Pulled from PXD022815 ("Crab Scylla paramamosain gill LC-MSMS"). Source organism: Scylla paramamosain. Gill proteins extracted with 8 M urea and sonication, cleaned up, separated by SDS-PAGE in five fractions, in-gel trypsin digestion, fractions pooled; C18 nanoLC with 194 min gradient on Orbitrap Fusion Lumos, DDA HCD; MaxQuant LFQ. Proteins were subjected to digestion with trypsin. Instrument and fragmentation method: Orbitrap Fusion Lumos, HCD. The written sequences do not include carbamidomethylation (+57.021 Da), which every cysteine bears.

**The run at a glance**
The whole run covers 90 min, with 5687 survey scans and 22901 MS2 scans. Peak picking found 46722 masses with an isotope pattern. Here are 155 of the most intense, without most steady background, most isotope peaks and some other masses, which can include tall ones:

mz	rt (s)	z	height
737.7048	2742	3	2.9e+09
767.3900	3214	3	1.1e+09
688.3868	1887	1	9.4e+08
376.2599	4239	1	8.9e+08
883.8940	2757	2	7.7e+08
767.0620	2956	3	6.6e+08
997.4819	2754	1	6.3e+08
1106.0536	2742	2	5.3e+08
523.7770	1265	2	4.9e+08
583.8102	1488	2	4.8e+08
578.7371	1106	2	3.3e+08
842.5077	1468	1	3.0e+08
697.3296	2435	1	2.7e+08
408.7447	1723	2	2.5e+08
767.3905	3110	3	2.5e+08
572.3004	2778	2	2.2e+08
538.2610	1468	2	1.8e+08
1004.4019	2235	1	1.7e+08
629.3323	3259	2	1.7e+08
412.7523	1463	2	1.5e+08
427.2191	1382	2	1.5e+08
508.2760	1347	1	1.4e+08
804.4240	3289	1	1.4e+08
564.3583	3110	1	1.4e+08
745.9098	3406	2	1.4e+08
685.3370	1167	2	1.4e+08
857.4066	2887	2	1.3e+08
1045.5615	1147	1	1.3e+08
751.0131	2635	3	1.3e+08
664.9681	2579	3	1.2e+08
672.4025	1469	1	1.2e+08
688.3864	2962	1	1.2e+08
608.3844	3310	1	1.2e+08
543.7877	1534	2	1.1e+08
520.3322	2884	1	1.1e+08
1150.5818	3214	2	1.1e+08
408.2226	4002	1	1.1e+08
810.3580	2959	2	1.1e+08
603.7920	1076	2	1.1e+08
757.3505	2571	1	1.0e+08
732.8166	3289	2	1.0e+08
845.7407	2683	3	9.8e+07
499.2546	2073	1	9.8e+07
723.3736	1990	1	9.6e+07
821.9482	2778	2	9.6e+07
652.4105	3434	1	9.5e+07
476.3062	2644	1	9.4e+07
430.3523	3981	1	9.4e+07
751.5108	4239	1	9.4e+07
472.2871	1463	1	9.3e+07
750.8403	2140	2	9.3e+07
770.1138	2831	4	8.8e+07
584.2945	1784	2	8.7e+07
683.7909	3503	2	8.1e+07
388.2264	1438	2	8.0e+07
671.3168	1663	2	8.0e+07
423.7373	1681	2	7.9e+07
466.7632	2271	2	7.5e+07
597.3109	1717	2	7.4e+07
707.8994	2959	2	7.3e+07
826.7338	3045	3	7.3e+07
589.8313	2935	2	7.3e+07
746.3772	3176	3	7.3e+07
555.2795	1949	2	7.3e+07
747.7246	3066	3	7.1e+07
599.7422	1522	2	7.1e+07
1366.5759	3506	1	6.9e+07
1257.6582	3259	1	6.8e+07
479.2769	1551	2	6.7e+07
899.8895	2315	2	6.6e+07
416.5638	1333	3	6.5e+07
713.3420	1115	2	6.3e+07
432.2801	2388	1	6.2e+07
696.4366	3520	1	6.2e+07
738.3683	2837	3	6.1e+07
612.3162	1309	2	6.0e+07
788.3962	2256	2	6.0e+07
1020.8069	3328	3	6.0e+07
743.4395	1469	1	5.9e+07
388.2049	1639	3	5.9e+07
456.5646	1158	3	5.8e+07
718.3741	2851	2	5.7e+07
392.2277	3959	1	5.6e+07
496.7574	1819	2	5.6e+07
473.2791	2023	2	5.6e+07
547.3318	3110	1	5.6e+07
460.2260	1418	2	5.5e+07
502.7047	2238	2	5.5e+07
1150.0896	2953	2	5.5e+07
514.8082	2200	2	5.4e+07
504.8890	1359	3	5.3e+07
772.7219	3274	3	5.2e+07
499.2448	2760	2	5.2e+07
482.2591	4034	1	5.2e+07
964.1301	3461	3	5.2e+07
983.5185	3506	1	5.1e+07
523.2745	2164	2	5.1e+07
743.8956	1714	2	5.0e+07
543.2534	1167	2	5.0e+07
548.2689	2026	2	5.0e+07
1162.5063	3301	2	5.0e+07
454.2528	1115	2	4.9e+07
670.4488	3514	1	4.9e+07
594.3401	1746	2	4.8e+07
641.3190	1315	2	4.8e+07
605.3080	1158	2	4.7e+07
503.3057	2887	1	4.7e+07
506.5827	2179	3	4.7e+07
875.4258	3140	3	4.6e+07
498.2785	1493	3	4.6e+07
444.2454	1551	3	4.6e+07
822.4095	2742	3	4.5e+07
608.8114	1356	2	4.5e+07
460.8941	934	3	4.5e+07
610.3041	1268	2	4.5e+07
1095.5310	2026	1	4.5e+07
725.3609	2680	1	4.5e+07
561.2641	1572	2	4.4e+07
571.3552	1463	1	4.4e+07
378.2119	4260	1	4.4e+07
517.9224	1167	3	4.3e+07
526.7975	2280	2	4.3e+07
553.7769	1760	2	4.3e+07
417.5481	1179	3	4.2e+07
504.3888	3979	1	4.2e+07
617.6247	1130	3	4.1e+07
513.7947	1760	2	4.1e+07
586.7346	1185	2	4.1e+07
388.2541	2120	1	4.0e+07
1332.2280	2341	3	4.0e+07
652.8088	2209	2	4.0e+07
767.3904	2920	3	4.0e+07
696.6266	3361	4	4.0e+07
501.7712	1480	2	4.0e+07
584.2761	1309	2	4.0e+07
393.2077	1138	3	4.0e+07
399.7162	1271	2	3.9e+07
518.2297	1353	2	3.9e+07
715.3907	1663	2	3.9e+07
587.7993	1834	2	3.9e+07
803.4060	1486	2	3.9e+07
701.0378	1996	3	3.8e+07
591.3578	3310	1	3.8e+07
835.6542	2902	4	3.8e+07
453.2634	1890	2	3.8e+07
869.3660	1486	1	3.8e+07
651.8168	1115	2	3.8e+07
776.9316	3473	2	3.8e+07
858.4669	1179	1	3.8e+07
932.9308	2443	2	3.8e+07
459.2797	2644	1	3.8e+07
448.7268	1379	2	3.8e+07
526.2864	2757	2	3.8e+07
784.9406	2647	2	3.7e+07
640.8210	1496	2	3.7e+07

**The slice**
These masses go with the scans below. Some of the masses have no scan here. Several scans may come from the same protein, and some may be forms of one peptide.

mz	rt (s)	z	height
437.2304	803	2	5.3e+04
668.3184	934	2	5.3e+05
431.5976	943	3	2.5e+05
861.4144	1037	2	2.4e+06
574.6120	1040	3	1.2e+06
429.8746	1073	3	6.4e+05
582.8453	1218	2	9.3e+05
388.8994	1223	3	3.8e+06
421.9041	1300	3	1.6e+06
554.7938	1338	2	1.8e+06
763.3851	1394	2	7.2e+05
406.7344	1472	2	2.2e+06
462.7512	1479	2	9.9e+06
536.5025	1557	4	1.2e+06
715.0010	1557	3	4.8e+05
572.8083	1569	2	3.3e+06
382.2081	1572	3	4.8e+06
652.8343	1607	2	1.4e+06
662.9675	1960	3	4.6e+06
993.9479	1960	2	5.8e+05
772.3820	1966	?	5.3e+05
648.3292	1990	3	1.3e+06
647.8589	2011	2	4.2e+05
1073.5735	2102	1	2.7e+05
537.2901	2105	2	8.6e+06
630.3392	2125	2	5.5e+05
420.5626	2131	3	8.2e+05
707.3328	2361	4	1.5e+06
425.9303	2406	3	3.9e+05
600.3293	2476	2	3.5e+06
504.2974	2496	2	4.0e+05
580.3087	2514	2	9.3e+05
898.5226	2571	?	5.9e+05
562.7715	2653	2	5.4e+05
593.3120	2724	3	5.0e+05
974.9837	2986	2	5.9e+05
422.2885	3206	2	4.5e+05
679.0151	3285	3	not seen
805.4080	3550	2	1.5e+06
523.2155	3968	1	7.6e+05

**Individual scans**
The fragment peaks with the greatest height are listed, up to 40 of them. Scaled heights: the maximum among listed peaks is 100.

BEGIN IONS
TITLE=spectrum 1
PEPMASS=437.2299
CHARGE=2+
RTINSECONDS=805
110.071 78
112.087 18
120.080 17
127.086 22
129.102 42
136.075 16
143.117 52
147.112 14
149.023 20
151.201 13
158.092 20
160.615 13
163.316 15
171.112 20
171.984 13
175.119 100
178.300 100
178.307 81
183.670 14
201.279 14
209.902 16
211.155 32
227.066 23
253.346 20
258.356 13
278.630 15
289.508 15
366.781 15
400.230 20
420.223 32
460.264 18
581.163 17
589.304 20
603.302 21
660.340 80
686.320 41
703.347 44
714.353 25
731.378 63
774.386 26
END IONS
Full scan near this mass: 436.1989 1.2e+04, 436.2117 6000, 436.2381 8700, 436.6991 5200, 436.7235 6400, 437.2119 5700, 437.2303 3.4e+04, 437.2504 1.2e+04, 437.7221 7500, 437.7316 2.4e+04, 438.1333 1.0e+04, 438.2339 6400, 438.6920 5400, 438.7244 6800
Possible sequences:
  VANENK(carb)R (prob. 90%)
Ions assigned: 112.087 = R-17 immonium, 143.117 = a2, 158.092 = y1-17, 171.112 = b2, 175.119 = y1, 460.264 = y3, 589.304 = y4, 686.320 = y5-17, 703.347 = y5, 774.386 = y6

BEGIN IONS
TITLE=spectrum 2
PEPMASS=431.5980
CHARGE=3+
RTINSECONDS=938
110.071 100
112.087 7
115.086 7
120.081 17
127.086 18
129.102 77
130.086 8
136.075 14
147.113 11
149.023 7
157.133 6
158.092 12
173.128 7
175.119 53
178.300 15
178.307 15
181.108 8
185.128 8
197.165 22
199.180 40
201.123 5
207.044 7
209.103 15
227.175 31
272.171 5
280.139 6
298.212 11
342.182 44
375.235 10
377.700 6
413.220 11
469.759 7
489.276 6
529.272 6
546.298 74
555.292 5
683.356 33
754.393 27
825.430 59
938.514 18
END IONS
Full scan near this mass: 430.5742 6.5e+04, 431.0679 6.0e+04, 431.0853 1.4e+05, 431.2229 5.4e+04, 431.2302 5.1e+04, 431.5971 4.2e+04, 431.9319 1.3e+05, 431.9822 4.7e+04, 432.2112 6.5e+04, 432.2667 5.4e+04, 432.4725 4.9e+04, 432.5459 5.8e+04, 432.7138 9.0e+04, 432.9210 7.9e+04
Possible sequences:
  KILIAAHGNSLR (prob. 99%)
Ions assigned: 110.071 = H immonium, 112.087 = R-17 immonium, 157.133 = int. IA-28, 158.092 = y1-17, 173.128 = int. SL-28, 175.119 = y1, 181.108 = int. AH-28, 185.128 = int. IA, 199.180 = int. IL-28, 201.123 = int. SL, 209.103 = int. AH, 227.175 = int. IL, 280.139 = int. AAH, 298.212 = int. LIA, 342.182 = y6^2+, 375.235 = y3, 377.700 = y7^2+, 413.220 = y8^2+, 469.759 = y9^2+, 489.276 = y4, 529.272 = y5-17, 546.298 = y5, 683.356 = y6, 754.393 = y7, 825.430 = y8, 938.514 = y9

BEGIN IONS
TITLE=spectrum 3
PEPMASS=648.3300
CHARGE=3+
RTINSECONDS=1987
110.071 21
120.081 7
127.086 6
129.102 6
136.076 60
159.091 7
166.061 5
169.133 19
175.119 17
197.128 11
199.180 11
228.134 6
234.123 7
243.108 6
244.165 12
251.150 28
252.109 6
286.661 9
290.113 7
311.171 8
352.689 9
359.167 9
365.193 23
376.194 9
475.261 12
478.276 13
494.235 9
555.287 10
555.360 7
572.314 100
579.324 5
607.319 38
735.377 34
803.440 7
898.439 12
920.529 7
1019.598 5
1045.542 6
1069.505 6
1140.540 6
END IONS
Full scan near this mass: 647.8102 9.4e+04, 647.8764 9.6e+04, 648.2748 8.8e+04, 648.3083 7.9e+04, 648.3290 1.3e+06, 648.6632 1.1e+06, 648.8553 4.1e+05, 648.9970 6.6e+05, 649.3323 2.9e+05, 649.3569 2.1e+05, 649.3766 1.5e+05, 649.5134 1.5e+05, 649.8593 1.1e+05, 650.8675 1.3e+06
Possible sequences:
  LHNLEPVAGNYYPVNSR (prob. 99%)
Ions assigned: 110.071 = H immonium, 136.076 = Y immonium, 169.133 = int. PV-28, 175.119 = y1, 197.128 = int. PV, 228.134 = int. NL, 243.108 = int. AGN, 251.150 = b2, 252.109 = int. HN, 286.661 = y5^2+, 311.171 = int. PVN, 352.689 = b6^2+, 359.167 = y3-17, 365.193 = b3, 376.194 = y3, 475.261 = y4, 478.276 = b4, 494.235 = int. HNLE, 555.287 = y5-17, 572.314 = y5, 579.324 = a5, 607.319 = b5, 735.377 = y6, 803.440 = b7, 898.439 = y7, 1045.542 = b10, 1069.505 = y9, 1140.540 = y10

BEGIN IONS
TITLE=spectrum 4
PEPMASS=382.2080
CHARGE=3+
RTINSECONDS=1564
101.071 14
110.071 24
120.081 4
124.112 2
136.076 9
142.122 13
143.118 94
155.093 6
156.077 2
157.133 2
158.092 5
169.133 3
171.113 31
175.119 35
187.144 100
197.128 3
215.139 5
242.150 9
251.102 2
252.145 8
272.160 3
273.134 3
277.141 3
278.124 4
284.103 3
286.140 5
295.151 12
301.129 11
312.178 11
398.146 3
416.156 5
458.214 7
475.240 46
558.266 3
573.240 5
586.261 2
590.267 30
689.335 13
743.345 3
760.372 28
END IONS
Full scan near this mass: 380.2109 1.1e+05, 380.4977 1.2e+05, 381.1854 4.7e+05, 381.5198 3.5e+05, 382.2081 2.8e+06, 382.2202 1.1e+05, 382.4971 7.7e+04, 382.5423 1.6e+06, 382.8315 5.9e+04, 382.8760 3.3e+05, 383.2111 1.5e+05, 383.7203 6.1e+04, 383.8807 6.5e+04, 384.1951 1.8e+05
Possible sequences:
  TIGIAVDYHR (prob. 99%)
Ions assigned: 110.071 = H immonium, 136.076 = Y immonium, 143.118 = int. IG-28, 158.092 = y1-17, 171.113 = int. IG, 175.119 = y1, 187.144 = a2, 197.128 = b2-18, 215.139 = b2, 242.150 = int. GIA, 272.160 = b3, 273.134 = int. YH-28, 286.140 = int. AVD, 295.151 = y2-17, 301.129 = int. YH, 312.178 = y2, 416.156 = int. DYH, 458.214 = y3-17, 475.240 = y3, 573.240 = y4-17, 590.267 = y4, 689.335 = y5, 743.345 = y6-17, 760.372 = y6

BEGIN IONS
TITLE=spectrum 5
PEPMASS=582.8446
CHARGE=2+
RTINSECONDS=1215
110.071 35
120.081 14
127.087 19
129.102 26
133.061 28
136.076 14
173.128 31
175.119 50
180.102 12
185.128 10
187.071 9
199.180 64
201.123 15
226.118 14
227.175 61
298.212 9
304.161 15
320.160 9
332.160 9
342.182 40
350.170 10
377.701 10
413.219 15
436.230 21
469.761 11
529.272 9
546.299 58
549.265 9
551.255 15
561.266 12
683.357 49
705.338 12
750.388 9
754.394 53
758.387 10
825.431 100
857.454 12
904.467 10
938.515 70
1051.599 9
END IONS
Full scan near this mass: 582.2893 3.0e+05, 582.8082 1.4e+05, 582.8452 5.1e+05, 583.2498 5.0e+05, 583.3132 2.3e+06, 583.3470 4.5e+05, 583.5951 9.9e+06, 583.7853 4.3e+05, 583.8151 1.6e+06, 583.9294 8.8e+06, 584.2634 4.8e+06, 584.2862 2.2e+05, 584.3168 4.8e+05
Relative to scan 2, the neutral mass is about 128.10 Da lighter. Recurring here: that scan's y6, y6^2+, y7, y7^2+, y8, y8^2+, y9 and y9^2+.
Possible sequences:
  ILIAAHGNSLR (prob. 99%)
Ions assigned: 110.071 = H immonium, 173.128 = int. SL-28, 175.119 = y1, 185.128 = int. IA, 199.180 = a2, 201.123 = int. SL, 227.175 = b2, 298.212 = int. LIA, 342.182 = y6^2+, 377.701 = y7^2+, 413.219 = y8^2+, 469.761 = y9^2+, 529.272 = y5-17, 546.299 = y5, 683.357 = y6, 754.394 = y7, 825.431 = y8, 938.515 = y9, 1051.599 = y10

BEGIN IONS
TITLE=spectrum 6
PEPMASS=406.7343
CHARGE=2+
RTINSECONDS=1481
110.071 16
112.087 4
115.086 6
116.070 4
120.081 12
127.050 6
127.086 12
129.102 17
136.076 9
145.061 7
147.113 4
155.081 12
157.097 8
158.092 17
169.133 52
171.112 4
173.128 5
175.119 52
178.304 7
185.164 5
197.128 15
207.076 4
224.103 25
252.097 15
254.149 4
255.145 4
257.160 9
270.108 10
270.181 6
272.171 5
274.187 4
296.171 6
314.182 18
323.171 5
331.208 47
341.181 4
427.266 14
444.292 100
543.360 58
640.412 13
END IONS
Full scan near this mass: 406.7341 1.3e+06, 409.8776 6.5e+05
Possible sequences:
  DGPVIGVR (prob. 99%)
Ions assigned: 112.087 = R-17 immonium, 127.086 = int. GP-28, 129.102 = int. GV-28, 145.061 = a2, 155.081 = int. GP, 157.097 = int. GV, 158.092 = y1-17, 169.133 = int. PV-28, 171.112 = int. IG, 175.119 = y1, 197.128 = int. PV, 252.097 = b3-18, 254.149 = int. GPV, 257.160 = y2-17, 270.108 = b3, 270.181 = int. VIG, 274.187 = y2, 314.182 = y3-17, 331.208 = y3, 427.266 = y4-17, 444.292 = y4, 543.360 = y5, 640.412 = y6

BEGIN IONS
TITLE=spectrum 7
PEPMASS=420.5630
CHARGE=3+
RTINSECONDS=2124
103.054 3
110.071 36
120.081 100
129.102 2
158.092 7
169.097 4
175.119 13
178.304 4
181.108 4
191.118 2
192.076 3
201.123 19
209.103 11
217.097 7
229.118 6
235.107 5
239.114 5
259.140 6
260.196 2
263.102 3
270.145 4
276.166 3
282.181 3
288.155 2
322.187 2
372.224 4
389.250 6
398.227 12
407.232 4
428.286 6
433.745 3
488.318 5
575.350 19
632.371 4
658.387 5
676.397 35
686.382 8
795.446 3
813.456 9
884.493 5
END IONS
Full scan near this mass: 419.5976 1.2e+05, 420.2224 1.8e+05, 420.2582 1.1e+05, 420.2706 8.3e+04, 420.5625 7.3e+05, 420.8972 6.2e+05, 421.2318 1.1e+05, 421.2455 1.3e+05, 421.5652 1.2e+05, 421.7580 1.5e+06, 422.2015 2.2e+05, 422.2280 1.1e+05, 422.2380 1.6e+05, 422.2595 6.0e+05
Possible sequences:
  FDLAHTSVLTR (prob. 99%)
Ions assigned: 110.071 = H immonium, 120.081 = F immonium, 158.092 = y1-17, 175.119 = y1, 181.108 = int. AH-28, 201.123 = int. DL-28, 209.103 = int. AH, 229.118 = int. DL, 235.107 = a2, 239.114 = int. HT, 259.140 = y2-17, 263.102 = b2, 270.145 = int. TSV-18, 276.166 = y2, 288.155 = int. TSV, 322.187 = int. LAH, 372.224 = y3-17, 389.250 = y3, 398.227 = y7-18^2+, 407.232 = y7^2+, 433.745 = y8-18^2+, 488.318 = y4, 575.350 = y5, 658.387 = y6-18, 676.397 = y6, 795.446 = y7-18, 813.456 = y7, 884.493 = y8

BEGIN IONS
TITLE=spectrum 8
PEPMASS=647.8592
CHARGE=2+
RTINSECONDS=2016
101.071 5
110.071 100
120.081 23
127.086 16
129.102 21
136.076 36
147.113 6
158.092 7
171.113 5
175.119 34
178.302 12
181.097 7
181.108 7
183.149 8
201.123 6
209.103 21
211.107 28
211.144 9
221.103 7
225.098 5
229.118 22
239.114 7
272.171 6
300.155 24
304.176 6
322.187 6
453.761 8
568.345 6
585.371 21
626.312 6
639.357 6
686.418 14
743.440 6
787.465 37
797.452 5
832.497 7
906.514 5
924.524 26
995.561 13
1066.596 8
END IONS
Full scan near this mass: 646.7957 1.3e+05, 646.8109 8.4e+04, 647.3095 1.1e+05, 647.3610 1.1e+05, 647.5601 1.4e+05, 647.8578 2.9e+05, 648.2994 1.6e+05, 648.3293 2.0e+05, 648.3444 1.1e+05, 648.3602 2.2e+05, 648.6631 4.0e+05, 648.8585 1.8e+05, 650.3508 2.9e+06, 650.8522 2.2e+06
Possible sequences:
  (ac)-SVAAHTTPLLSR (prob. 99%)
Ions assigned: 110.071 = H immonium, 158.092 = y1-17, 171.113 = int. VA, 175.119 = y1, 181.108 = int. AH-28, 183.149 = int. PL-28, 201.123 = a2, 209.103 = int. AH, 211.107 = b2-18, 211.144 = int. PL, 221.103 = int. HT-18, 229.118 = b2, 239.114 = int. HT, 300.155 = b3, 453.761 = y8-18^2+, 568.345 = y5-17, 585.371 = y5, 686.418 = y6, 787.465 = y7, 906.514 = y8-18, 924.524 = y8, 995.561 = y9, 1066.596 = y10

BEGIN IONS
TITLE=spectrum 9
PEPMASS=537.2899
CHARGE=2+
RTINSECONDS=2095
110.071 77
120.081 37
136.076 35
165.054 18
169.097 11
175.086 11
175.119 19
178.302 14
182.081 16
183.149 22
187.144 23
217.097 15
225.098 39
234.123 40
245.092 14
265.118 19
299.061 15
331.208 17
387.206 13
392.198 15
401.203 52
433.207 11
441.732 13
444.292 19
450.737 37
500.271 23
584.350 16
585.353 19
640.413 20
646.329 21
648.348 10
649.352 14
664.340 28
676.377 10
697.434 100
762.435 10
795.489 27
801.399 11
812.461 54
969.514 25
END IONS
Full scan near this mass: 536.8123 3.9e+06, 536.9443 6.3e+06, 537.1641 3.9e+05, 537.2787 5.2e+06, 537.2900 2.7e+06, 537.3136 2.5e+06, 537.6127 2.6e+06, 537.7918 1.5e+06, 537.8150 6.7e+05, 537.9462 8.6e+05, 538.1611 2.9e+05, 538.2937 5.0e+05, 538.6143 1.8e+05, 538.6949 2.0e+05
Relative to scan 6, the neutral mass is about 261.11 Da heavier. The peaks in common include that scan's y1, y3, y4 and y6.
Possible sequences:
  NFDGPVIGVR (prob. 99%)
Ions assigned: 120.081 = F immonium, 175.119 = y1, 234.123 = a2, 245.092 = b2-17, 331.208 = y3, 444.292 = y4, 640.413 = y6, 697.434 = y7, 812.461 = y8

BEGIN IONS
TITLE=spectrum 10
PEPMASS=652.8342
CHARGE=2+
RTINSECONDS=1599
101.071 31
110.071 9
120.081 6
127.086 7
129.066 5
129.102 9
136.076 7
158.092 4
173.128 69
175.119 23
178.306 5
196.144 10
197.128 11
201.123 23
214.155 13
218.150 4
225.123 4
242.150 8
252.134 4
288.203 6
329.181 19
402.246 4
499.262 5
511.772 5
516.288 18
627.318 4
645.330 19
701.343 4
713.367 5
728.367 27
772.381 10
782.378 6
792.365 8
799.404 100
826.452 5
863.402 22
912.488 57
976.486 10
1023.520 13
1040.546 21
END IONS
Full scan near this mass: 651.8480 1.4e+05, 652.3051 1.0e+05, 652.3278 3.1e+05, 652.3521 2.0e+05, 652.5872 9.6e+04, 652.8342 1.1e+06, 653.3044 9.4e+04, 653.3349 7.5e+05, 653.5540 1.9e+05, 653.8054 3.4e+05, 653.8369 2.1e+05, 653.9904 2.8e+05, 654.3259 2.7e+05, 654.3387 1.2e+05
Possible sequences:
  SLQIAM(ox)ENNLR (prob. 99%)
Ions assigned: 101.071 = Q immonium, 158.092 = y1-17, 173.128 = a2, 175.119 = y1, 201.123 = b2, 288.203 = y2, 329.181 = b3, 402.246 = y3, 499.262 = y4-17, 516.288 = y4, 627.318 = y5-18, 645.330 = y5, 728.367 = y6-64, 792.365 = y6, 799.404 = y7-64, 863.402 = y7, 912.488 = y8-64, 976.486 = y8, 1040.546 = y9-64

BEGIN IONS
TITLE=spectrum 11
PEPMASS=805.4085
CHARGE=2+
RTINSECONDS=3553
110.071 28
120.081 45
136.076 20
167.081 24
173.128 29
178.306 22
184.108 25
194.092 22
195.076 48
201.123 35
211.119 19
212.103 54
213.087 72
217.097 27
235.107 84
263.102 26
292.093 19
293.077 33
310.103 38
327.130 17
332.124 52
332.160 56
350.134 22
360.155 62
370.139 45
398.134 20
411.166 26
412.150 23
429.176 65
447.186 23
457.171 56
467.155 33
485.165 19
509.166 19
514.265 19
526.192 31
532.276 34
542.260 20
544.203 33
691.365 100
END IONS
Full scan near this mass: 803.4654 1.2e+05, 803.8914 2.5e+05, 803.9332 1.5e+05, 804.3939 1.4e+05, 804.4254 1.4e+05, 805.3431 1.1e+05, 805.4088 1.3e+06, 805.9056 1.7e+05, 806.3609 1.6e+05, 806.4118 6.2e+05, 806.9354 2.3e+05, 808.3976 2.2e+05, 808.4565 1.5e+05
Possible sequences: none found

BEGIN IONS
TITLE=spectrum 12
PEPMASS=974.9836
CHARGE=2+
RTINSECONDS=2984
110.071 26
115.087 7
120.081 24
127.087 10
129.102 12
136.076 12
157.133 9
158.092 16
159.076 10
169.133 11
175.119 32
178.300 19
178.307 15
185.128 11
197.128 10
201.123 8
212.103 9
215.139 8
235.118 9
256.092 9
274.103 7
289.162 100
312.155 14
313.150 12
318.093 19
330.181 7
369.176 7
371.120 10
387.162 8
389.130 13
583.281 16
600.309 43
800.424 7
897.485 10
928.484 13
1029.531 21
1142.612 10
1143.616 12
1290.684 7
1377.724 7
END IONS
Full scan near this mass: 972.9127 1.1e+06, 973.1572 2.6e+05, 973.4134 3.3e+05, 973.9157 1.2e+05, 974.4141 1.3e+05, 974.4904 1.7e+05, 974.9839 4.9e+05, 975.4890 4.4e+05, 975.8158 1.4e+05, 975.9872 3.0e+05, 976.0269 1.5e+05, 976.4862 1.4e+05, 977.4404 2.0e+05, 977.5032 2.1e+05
Possible sequences:
  LASDDASFITGATVPVDGGR (prob. 90%)
Ions assigned: 120.081 = F immonium, 157.133 = a2, 158.092 = y1-17, 159.076 = int. AS, 169.133 = int. VP-28, 175.119 = y1, 185.128 = b2, 197.128 = int. VP, 201.123 = int. TV, 215.139 = int. IT, 256.092 = int. ASD-18, 274.103 = int. ASD, 289.162 = y3, 312.155 = int. PVD, 318.093 = int. SDD, 369.176 = b4-18, 387.162 = y4-17, 389.130 = int. ASDD, 583.281 = y6-17, 600.309 = y6, 800.424 = y8, 928.484 = y10, 1029.531 = y11, 1142.612 = y12, 1143.616 = y12 M+1

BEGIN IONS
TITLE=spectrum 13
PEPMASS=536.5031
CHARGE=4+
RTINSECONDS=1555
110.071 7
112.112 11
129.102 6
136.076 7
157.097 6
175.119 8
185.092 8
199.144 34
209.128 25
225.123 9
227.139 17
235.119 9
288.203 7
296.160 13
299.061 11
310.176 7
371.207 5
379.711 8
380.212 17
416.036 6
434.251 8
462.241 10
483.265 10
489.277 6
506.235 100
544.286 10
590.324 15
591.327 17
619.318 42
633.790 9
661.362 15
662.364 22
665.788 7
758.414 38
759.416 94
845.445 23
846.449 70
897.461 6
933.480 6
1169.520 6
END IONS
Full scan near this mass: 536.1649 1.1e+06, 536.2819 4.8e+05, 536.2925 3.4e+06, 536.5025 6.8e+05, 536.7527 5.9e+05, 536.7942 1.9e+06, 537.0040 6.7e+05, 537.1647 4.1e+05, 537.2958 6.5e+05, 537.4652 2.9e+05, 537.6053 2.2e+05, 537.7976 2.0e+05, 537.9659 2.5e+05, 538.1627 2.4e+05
Possible sequences:
  RSFDIPPPPM(ox)DESNPHYK (prob. 90%)
Ions assigned: 110.071 = H immonium, 129.102 = y1-18, 136.076 = Y immonium, 310.176 = y2, 506.235 = b4, 544.286 = y4, 591.327 = a5, 619.318 = b5, 633.790 = y11-64^2+, 665.788 = y11^2+, 1169.520 = y10-64

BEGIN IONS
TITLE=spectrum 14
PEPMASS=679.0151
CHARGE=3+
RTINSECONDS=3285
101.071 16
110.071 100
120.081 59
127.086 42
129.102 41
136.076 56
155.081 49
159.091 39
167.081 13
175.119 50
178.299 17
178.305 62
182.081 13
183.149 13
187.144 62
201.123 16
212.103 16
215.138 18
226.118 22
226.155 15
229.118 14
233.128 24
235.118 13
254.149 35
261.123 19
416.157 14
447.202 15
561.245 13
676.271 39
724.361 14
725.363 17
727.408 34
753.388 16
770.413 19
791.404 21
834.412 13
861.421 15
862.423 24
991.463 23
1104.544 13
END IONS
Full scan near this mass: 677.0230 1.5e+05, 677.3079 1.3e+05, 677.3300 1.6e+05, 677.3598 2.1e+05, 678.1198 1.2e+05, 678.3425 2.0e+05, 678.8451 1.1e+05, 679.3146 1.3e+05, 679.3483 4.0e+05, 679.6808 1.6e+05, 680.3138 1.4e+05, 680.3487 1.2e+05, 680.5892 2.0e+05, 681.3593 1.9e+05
Possible sequences: unassigned

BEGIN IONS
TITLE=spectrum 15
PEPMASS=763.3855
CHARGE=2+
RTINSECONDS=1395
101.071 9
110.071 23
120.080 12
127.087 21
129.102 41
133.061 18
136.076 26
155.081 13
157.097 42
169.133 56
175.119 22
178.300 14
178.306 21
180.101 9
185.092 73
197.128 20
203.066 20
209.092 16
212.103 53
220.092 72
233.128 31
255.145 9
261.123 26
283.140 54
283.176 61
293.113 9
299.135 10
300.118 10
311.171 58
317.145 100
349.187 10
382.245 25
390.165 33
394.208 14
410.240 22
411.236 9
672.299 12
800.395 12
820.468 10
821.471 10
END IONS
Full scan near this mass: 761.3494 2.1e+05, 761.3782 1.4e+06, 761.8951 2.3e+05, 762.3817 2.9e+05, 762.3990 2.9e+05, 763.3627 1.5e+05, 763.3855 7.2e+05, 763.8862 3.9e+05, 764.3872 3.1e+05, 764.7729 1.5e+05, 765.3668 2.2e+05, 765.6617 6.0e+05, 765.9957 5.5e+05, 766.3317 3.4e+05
Possible sequences:
  GGPVVKPGQPYEPSN (prob. 99%)
Ions assigned: 101.071 = Q immonium, 133.061 = y1, 136.076 = Y immonium, 203.066 = y2-17, 212.103 = b3, 220.092 = y2, 283.140 = int. PGQ, 283.176 = a4, 299.135 = y3-18, 300.118 = y3-17, 311.171 = b4, 317.145 = y3, 382.245 = a5, 390.165 = int. PYE, 410.240 = b5, 411.236 = int. KPGQ, 672.299 = int. PGQPYE, 820.468 = b9, 821.471 = b9 M+1

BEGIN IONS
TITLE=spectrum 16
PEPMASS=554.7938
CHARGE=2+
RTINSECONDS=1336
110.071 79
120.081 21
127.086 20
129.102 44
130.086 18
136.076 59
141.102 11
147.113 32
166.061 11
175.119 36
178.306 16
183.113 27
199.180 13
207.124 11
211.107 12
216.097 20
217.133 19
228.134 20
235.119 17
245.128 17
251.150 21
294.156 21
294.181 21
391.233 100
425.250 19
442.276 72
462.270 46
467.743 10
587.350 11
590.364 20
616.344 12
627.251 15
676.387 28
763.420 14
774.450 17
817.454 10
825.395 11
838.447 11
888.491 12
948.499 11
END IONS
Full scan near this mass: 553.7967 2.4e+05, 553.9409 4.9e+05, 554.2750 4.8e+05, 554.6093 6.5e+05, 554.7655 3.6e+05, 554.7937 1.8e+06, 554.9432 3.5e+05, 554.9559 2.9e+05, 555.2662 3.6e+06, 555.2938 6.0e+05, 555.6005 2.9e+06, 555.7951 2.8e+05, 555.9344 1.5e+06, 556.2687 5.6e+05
Possible sequences:
  (carb)-INTM(ox)KAPFK (prob. 60%)
  INTM(ox)K(carb)APFK (prob. 30%)
  other (prob. 10%)
Ions assigned under the best match: 120.081 = F immonium, 129.102 = a1, 130.086 = y1-17, 147.113 = y1, 294.181 = y2, 391.233 = y3, 462.270 = y4, 467.743 = y8-18^2+, 590.364 = y5, 774.450 = y7-64, 838.447 = y7, 888.491 = y8-64

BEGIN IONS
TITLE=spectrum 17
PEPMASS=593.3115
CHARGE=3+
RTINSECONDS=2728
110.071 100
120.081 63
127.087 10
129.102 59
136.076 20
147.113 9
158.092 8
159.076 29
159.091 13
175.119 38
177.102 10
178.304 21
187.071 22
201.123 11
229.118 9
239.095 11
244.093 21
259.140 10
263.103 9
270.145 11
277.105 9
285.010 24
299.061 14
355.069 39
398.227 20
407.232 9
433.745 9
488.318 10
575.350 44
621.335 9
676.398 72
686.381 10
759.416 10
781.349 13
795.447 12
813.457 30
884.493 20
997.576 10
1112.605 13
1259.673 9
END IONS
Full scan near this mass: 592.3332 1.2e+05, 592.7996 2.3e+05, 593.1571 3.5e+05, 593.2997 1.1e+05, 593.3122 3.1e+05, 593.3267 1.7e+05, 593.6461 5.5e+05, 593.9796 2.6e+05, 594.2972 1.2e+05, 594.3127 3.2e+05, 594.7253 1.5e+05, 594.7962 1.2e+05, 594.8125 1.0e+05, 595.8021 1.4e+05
Relative to scan 7, this peptide measures about 518.25 Da heavier. Shared peaks include scan 7's y1, y4, y5, y6, y7, y7^2+ and y8. Shifted by that mass: that scan's b2 to 781.349 (b7 here).
Possible sequences:
  DAGFKFDLAHTSVLTR (prob. 99%)
Ions assigned: 110.071 = H immonium, 120.081 = F immonium, 158.092 = y1-17, 159.076 = a2, 175.119 = y1, 187.071 = b2, 201.123 = int. DL-28, 229.118 = int. DL, 244.093 = b3, 259.140 = y2-17, 263.103 = int. FD, 398.227 = y7-18^2+, 407.232 = y7^2+, 433.745 = y8-18^2+, 488.318 = y4, 575.350 = y5, 621.335 = y11-18^2+, 676.398 = y6, 781.349 = b7, 795.447 = y7-18, 813.457 = y7, 884.493 = y8, 997.576 = y9, 1112.605 = y10, 1259.673 = y11

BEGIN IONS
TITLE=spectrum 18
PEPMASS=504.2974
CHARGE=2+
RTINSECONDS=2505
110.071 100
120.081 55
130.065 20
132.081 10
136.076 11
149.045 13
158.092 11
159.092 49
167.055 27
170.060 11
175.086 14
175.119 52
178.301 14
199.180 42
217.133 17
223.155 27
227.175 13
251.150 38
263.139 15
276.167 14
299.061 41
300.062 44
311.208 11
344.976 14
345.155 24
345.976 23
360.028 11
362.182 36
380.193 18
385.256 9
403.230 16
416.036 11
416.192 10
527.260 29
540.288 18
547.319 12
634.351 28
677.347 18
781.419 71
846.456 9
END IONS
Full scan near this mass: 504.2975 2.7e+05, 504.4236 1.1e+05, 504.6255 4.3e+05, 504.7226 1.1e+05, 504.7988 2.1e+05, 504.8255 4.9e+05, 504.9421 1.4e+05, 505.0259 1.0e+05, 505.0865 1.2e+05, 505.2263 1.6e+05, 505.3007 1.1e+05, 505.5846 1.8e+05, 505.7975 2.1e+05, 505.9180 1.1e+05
Possible sequences:
  LIFSTITGR (prob. 99%)
Ions assigned: 120.081 = F immonium, 158.092 = y1-17, 175.119 = y1, 199.180 = a2, 227.175 = b2, 547.319 = y5, 634.351 = y6, 781.419 = y7

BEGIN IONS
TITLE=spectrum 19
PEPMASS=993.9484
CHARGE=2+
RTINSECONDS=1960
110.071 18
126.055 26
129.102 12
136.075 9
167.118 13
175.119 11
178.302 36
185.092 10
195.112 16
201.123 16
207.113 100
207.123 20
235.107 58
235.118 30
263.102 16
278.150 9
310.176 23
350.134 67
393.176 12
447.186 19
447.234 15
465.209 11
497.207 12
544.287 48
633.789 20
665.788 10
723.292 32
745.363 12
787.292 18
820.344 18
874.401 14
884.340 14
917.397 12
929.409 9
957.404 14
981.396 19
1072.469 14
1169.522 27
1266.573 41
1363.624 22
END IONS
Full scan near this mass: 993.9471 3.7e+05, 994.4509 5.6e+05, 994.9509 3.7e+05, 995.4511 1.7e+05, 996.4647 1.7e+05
Relative to scan 13, this peptide measures about 156.10 Da lighter. The peaks in common include that scan's y2, y4 and y11^2+. Shifted by that mass: that scan's b4 to 350.134 (b3 here).
Possible sequences:
  SFDIPPPPM(ox)DESNPHYK (prob. 99%)
Ions assigned: 110.071 = H immonium, 129.102 = y1-18, 136.075 = Y immonium, 167.118 = int. PP-28, 195.112 = int. PP, 207.113 = a2, 207.123 = int. PH-28, 235.107 = b2, 235.118 = int. PH, 263.102 = int. FD, 310.176 = y2, 350.134 = b3, 447.234 = y3, 544.287 = y4, 633.789 = y11-64^2+, 665.788 = y11^2+, 745.363 = y6, 874.401 = y7, 1072.469 = y9-64, 1169.522 = y10-64, 1266.573 = y11-64, 1363.624 = y12-64

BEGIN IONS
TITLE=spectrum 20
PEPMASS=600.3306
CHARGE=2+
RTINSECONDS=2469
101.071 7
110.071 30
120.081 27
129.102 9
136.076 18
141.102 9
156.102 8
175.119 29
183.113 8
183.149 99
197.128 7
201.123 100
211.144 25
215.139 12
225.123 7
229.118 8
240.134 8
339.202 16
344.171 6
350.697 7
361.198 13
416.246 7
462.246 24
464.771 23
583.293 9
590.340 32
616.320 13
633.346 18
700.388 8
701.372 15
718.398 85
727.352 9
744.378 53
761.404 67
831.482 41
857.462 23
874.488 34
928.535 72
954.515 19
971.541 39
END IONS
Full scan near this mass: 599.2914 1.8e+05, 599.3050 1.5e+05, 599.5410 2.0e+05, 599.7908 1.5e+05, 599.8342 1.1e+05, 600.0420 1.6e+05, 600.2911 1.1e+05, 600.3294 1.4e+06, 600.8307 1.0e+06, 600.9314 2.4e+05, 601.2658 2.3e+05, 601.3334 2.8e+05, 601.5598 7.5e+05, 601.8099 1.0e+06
Possible sequences:
  (carb)-DIPIQKTWR (prob. 45%)
  DIPIQK(carb)TWR (prob. 35%)
  other (prob. 20%)
Ions assigned under the best match: 101.071 = Q immonium, 175.119 = y1, 339.202 = int. PIQ, 344.171 = y2-17, 350.697 = y5-18^2+, 361.198 = y2, 416.246 = y6^2+, 462.246 = y3, 464.771 = y7^2+, 590.340 = y4, 700.388 = y5-18, 701.372 = y5-17, 718.398 = y5, 831.482 = y6, 928.535 = y7

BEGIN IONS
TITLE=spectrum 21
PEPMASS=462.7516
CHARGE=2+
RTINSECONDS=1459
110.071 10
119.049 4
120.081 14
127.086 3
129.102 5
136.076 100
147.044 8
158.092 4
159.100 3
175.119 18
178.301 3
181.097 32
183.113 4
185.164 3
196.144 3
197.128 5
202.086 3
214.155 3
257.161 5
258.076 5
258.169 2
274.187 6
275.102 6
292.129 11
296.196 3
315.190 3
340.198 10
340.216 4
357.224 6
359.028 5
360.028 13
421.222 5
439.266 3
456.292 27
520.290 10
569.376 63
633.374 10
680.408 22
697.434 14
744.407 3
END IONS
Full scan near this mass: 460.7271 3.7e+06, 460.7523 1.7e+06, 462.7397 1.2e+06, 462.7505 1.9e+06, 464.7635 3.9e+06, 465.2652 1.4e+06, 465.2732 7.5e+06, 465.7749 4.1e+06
Possible sequences:
  YQIVM(ox)VR (prob. 99%)
Ions assigned: 136.076 = Y immonium, 158.092 = y1-17, 175.119 = y1, 257.161 = y2-17, 274.187 = y2, 275.102 = b2-17, 292.129 = b2, 357.224 = y3-64, 421.222 = y3, 456.292 = y4-64, 520.290 = y4, 569.376 = y5-64, 633.374 = y5, 697.434 = y6-64, 744.407 = y6-17

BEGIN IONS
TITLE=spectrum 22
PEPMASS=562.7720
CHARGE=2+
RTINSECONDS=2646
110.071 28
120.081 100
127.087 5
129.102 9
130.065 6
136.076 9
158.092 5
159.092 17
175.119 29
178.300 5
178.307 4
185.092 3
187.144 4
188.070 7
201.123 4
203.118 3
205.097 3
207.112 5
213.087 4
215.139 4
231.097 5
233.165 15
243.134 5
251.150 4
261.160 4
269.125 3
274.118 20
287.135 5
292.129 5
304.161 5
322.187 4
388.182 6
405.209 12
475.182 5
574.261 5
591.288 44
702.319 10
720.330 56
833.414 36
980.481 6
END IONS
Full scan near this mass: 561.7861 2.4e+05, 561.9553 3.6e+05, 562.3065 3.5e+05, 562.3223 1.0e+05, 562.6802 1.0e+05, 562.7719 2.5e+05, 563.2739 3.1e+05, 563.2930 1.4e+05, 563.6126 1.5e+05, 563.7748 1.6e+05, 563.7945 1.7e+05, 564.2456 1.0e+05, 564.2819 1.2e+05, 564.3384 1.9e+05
Possible sequences:
  GSFLEWTER (prob. 99%)
Ions assigned: 120.081 = F immonium, 158.092 = y1-17, 159.092 = W immonium, 175.119 = y1, 213.087 = int. TE-18, 215.139 = int. LE-28, 231.097 = int. TE, 233.165 = int. FL-28, 243.134 = int. LE, 261.160 = int. FL, 274.118 = b3-18, 287.135 = y2-17, 292.129 = b3, 304.161 = y2, 388.182 = y3-17, 405.209 = b4, 574.261 = y4-17, 591.288 = y4, 702.319 = b6-18, 720.330 = b6, 833.414 = y6, 980.481 = y7

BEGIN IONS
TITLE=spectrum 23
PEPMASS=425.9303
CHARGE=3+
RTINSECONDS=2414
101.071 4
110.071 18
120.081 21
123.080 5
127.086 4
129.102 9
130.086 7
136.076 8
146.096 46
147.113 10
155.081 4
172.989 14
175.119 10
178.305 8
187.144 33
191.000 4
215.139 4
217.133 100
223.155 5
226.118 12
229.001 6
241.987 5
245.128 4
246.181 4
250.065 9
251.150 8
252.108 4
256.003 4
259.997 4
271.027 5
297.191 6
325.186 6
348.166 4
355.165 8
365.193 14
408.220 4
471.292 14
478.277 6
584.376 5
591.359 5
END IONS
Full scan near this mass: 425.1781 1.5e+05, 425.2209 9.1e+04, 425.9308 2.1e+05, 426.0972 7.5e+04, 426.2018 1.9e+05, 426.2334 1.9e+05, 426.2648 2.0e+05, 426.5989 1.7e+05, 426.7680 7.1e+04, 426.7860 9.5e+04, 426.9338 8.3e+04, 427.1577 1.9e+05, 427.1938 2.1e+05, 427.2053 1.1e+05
Possible sequences:
  TLLNHLLPGAVK (prob. 85%)
  other (prob. 15%)
Ions assigned: 110.071 = H immonium, 129.102 = y1-18, 130.086 = y1-17, 147.113 = y1, 187.144 = a2, 215.139 = b2, 226.118 = int. PGA, 246.181 = y2, 325.186 = int. PGAV, 365.193 = int. LNH, 471.292 = y5, 478.277 = int. LLNH, 584.376 = y6

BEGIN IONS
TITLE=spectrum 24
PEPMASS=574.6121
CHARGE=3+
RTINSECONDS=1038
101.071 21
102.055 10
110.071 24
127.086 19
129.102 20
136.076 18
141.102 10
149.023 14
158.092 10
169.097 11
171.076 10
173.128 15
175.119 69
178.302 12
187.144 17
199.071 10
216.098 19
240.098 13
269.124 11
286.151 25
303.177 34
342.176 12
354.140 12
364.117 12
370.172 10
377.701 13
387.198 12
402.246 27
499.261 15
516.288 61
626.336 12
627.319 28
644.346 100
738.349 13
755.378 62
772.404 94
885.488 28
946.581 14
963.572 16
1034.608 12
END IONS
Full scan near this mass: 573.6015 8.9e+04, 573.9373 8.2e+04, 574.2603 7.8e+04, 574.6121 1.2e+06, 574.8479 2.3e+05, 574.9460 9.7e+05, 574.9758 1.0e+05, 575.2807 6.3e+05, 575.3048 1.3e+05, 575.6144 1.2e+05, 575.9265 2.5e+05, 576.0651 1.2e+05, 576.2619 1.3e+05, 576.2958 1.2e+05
Possible sequences:
  TNK(carb)SM(ox)ESLQQNVQR (prob. 90%)
Ions assigned: 101.071 = Q immonium, 102.055 = E immonium, 158.092 = y1-17, 175.119 = y1, 199.071 = b2-17, 216.098 = b2, 286.151 = y2-17, 303.177 = y2, 342.176 = int. QNV, 364.117 = int. SM(ox)E, 370.172 = b3-17, 387.198 = b3, 402.246 = y3, 499.261 = y4-17, 516.288 = y4, 627.319 = y5-17, 644.346 = y5, 755.378 = y6-17, 772.404 = y6, 885.488 = y7

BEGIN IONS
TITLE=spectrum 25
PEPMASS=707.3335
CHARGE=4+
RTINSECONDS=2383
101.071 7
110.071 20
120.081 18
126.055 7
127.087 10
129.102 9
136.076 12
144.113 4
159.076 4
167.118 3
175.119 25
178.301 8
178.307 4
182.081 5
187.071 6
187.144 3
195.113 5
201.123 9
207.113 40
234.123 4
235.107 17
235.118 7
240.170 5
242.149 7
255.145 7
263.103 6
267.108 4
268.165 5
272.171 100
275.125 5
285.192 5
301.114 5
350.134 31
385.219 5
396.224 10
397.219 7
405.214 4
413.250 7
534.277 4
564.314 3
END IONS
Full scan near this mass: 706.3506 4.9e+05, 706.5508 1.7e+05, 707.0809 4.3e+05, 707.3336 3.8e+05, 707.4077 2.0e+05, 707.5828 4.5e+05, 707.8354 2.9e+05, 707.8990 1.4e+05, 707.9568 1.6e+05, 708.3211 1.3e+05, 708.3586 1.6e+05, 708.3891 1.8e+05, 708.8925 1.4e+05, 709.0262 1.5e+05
Possible sequences:
  SFDIPPPPM(ox)DESNPHYKEIVEDPR with an M+1 precursor (prob. 30%)
  other (prob. 70%)
Ions assigned: 110.071 = H immonium, 120.081 = F immonium, 136.076 = Y immonium, 167.118 = int. PP-28, 175.119 = y1, 195.113 = int. PP, 207.113 = a2, 235.107 = b2, 235.118 = int. PH, 255.145 = y2-17, 263.103 = int. FD, 272.171 = y2, 350.134 = b3

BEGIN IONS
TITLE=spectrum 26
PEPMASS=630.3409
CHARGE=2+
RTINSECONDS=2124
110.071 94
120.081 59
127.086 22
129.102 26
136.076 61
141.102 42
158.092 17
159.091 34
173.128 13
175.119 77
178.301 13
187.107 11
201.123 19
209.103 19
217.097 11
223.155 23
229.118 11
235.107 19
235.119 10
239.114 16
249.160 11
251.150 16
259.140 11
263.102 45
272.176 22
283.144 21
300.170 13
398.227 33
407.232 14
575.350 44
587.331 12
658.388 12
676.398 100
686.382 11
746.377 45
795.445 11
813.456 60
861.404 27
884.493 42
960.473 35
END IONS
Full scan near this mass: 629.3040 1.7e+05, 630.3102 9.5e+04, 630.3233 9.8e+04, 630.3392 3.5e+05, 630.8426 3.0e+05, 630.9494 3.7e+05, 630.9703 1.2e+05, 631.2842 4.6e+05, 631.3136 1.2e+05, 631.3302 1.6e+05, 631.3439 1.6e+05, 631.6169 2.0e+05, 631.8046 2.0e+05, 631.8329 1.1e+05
The same neutral mass as scan 7, at another charge and at about the same time. Recurring here: that scan's b2, y1, y5, y6, y7, y7^2+ and y8.
Possible sequences:
  FDLAHTSVLTR (prob. 99%)
Ions assigned: 110.071 = H immonium, 120.081 = F immonium, 158.092 = y1-17, 175.119 = y1, 187.107 = int. SV, 201.123 = int. DL-28, 209.103 = int. AH, 229.118 = int. DL, 235.107 = a2, 239.114 = int. HT, 259.140 = y2-17, 263.102 = b2, 398.227 = y7-18^2+, 407.232 = y7^2+, 575.350 = y5, 658.388 = y6-18, 676.398 = y6, 795.445 = y7-18, 813.456 = y7, 884.493 = y8

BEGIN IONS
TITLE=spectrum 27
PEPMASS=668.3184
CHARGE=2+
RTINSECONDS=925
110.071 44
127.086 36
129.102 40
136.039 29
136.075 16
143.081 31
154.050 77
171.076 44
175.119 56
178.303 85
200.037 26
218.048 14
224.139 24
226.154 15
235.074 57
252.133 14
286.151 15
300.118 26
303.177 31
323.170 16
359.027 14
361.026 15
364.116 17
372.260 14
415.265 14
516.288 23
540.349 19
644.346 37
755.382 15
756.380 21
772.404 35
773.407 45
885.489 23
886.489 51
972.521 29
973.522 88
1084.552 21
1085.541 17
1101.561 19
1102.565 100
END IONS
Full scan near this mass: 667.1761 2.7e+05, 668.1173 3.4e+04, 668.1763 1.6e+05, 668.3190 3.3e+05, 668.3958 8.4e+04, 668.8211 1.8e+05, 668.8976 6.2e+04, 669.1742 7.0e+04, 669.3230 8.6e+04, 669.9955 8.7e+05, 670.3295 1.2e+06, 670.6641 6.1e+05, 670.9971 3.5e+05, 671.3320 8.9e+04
Compared with scan 24, the neutral mass is about 386.19 Da lighter. Recurring here: scan 24's y1, y2, y4, y5, y6 and y7.
Possible sequences:
  SM(ox)ESLQQNVQR (prob. 99%)
Ions assigned: 171.076 = b2-64, 175.119 = y1, 235.074 = b2, 286.151 = y2-17, 300.118 = b3-64, 303.177 = y2, 364.116 = b3, 516.288 = y4, 644.346 = y5, 755.382 = y6-17, 772.404 = y6, 885.489 = y7, 972.521 = y8, 1101.561 = y9

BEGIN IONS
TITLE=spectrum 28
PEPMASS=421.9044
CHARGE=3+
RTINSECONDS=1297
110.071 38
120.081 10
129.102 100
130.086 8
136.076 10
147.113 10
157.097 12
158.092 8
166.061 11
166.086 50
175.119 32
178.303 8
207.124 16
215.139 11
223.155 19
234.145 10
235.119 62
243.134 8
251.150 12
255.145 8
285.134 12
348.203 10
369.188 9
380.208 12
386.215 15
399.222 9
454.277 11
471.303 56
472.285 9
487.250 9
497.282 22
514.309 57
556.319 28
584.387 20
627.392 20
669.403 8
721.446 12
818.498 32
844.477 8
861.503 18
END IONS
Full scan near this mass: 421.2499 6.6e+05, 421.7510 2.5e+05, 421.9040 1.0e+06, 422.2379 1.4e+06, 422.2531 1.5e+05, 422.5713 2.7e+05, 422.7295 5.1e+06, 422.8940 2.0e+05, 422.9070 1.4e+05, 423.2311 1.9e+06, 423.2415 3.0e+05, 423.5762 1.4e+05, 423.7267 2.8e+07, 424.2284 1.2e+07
Possible sequences:
  GVVM(ox)PHIPK(carb)AR (prob. 85%)
  other (prob. 15%)
Ions assigned: 110.071 = H immonium, 129.102 = a2, 157.097 = b2, 158.092 = y1-17, 175.119 = y1, 348.203 = int. PHI, 497.282 = y4-17, 514.309 = y4, 627.392 = y5, 844.477 = y7-17, 861.503 = y7

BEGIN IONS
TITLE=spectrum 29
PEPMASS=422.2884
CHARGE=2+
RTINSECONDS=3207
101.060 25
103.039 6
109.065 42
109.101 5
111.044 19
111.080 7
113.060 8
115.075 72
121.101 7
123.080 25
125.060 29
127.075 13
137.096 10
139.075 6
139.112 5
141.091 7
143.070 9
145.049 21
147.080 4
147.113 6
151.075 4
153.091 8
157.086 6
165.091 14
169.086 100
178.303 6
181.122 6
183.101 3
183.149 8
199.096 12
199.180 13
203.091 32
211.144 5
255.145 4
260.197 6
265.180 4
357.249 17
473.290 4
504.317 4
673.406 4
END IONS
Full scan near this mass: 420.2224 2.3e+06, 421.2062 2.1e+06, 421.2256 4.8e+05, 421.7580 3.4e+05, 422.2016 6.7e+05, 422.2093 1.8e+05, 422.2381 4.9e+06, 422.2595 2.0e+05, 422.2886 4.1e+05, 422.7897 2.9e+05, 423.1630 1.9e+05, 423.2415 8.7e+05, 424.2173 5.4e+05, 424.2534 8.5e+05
Possible sequences:
  LILFPLK (prob. 65%)
  other (prob. 35%)
Ions assigned: 147.113 = y1, 199.180 = a2, 260.197 = y2, 357.249 = y3, 504.317 = y4

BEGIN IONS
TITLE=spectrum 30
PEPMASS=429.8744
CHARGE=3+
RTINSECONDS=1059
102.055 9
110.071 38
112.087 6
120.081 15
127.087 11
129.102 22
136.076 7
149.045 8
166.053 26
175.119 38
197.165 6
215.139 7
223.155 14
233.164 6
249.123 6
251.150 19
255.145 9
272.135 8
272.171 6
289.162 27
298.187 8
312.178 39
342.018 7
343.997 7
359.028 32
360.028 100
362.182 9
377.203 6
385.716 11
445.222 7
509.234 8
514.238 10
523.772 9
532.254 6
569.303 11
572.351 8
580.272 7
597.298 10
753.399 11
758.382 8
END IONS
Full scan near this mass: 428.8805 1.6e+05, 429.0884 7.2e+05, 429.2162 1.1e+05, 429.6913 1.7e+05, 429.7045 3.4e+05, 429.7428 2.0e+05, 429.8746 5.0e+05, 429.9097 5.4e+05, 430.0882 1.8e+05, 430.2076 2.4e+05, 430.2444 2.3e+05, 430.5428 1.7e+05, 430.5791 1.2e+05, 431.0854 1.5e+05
Possible sequences: no reliable match

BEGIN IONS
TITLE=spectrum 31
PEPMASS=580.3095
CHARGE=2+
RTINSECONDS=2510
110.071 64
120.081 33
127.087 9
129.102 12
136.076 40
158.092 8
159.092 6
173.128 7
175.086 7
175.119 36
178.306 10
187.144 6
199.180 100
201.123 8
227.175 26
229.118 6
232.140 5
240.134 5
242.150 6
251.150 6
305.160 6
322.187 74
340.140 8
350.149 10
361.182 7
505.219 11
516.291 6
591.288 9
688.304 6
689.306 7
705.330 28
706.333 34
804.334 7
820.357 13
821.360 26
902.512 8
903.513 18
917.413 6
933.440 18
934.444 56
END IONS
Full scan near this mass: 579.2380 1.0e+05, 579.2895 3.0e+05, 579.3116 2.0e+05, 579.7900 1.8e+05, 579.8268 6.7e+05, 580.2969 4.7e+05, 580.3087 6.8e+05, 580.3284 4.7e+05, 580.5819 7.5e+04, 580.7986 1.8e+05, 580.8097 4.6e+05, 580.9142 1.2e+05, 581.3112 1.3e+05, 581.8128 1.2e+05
Possible sequences:
  LILDNGPDFR (prob. 99%)
Ions assigned: 120.081 = F immonium, 158.092 = y1-17, 175.119 = y1, 199.180 = a2, 201.123 = int. LD-28, 227.175 = b2, 229.118 = int. LD, 305.160 = y2-17, 322.187 = y2, 591.288 = y5, 688.304 = y6-17, 705.330 = y6, 820.357 = y7, 933.440 = y8

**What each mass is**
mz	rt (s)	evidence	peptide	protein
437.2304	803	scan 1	VANENK(carb)R	Transgelin (A0AAW0USA0)
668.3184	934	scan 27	SM(ox)ESLQQNVQR	Large ribosomal subunit protein eL13 (A0AAW0UMQ4)
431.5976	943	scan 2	KILIAAHGNSLR	Phosphoglycerate mutase (A0AAW0TIS7)
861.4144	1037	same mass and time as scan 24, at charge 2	TNK(carb)SM(ox)ESLQQNVQR	Large ribosomal subunit protein eL13 (A0AAW0UMQ4)
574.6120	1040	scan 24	TNK(carb)SM(ox)ESLQQNVQR	Large ribosomal subunit protein eL13 (A0AAW0UMQ4)
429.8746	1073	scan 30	unassigned	-
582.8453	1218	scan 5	ILIAAHGNSLR	Phosphoglycerate mutase (A0AAW0TIS7)
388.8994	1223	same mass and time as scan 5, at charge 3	ILIAAHGNSLR	Phosphoglycerate mutase (A0AAW0TIS7)
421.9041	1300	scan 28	GVVM(ox)PHIPK(carb)AR	Large ribosomal subunit protein eL13 (A0AAW0UMQ4)
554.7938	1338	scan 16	(carb)-INTM(ox)KAPFK (site uncertain)	Transgelin (A0AAW0USA0)
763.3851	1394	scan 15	GGPVVKPGQPYEPSN	Rhodanese domain-containing protein (A0AAW0T782)
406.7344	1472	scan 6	DGPVIGVR	Transgelin (A0AAW0USA0)
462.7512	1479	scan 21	YQIVM(ox)VR	Phosphoglycerate mutase (A0AAW0TIS7)
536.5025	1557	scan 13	RSFDIPPPPM(ox)DESNPHYK	Phosphoglycerate mutase (A0AAW0TIS7)
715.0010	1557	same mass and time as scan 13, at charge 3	RSFDIPPPPM(ox)DESNPHYK	Phosphoglycerate mutase (A0AAW0TIS7)
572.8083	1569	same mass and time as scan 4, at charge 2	TIGIAVDYHR	Large ribosomal subunit protein eL13 (A0AAW0UMQ4)
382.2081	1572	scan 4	TIGIAVDYHR	Large ribosomal subunit protein eL13 (A0AAW0UMQ4)
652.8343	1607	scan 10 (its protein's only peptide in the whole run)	SLQIAM(ox)ENNLR	Macro domain-containing protein (A0AAW0SY06) (rests on one peptide)
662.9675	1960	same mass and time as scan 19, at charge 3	SFDIPPPPM(ox)DESNPHYK	Phosphoglycerate mutase (A0AAW0TIS7)
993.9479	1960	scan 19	SFDIPPPPM(ox)DESNPHYK	Phosphoglycerate mutase (A0AAW0TIS7)
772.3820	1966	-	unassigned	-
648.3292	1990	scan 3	LHNLEPVAGNYYPVNSR	Alpha-mannosidase (A0AAW0TCB6)
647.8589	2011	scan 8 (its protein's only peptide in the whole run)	(ac)-SVAAHTTPLLSR	3'(2'),5'-bisphosphate nucleotidase 1 (A0AAW0SYT7) (rests on one peptide)
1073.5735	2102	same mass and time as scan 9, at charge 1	NFDGPVIGVR	Transgelin (A0AAW0USA0)
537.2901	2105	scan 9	NFDGPVIGVR	Transgelin (A0AAW0USA0)
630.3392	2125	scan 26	FDLAHTSVLTR	Phosphoglycerate mutase (A0AAW0TIS7)
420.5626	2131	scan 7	FDLAHTSVLTR	Phosphoglycerate mutase (A0AAW0TIS7)
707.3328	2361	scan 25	SFDIPPPPM(ox)DESNPHYKEIVEDPR with an M+1 precursor (only a guess)	Phosphoglycerate mutase (A0AAW0TIS7), if the peptide is right
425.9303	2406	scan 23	TLLNHLLPGAVK	Transgelin (A0AAW0USA0)
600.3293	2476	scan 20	(carb)-DIPIQKTWR (only a guess)	Phosphoglycerate mutase (A0AAW0TIS7), if the peptide is right
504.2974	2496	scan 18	LIFSTITGR	26S proteasome regulatory subunit 6B (A0AAW0U2W7)
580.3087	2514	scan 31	LILDNGPDFR	Alpha-mannosidase (A0AAW0TCB6)
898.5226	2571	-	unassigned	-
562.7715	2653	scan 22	GSFLEWTER	Rhodanese domain-containing protein (A0AAW0T782)
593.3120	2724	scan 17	DAGFKFDLAHTSVLTR	Phosphoglycerate mutase (A0AAW0TIS7)
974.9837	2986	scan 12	LASDDASFITGATVPVDGGR	Uncharacterized protein (A0AAW0TLD8)
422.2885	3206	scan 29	LILFPLK (uncertain)	Large ribosomal subunit protein eL13 (A0AAW0UMQ4), if the peptide is right
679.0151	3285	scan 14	unassigned	-
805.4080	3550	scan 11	unassigned	-
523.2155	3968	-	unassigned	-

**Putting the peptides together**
- Scans 1, 6, 9, 16 and 23: 5 peptides of Transgelin (O3P69_001276, A0AAW0USA0). These scans cover residues 197-208, 210-218 and 270-286 of its 373 residues.
- Scans 2, 5, 7, 13, 17, 19, 21 and 26: 7 peptides of Phosphoglycerate mutase (O3P69_017993, A0AAW0TIS7). These scans cover residues 64-70, 107-122, 177-194 and 241-252 of its 314 residues. Scans 20 and 25 may belong here too.
- Scans 3 and 31: 2 peptides of Alpha-mannosidase (O3P69_014505, A0AAW0TCB6). These scans cover residues 757-783 of its 1018 residues.
- Scans 4, 24, 27 and 28: 4 peptides of Large ribosomal subunit protein eL13 (O3P69_002885, A0AAW0UMQ4). These scans cover residues 131-154 and 190-200 of its 250 residues. Scan 29 may belong here too.
- Scans 15 and 22: 2 peptides of Rhodanese domain-containing protein (O3P69_019062, A0AAW0T782). These scans cover residues 101-124 of its 124 residues.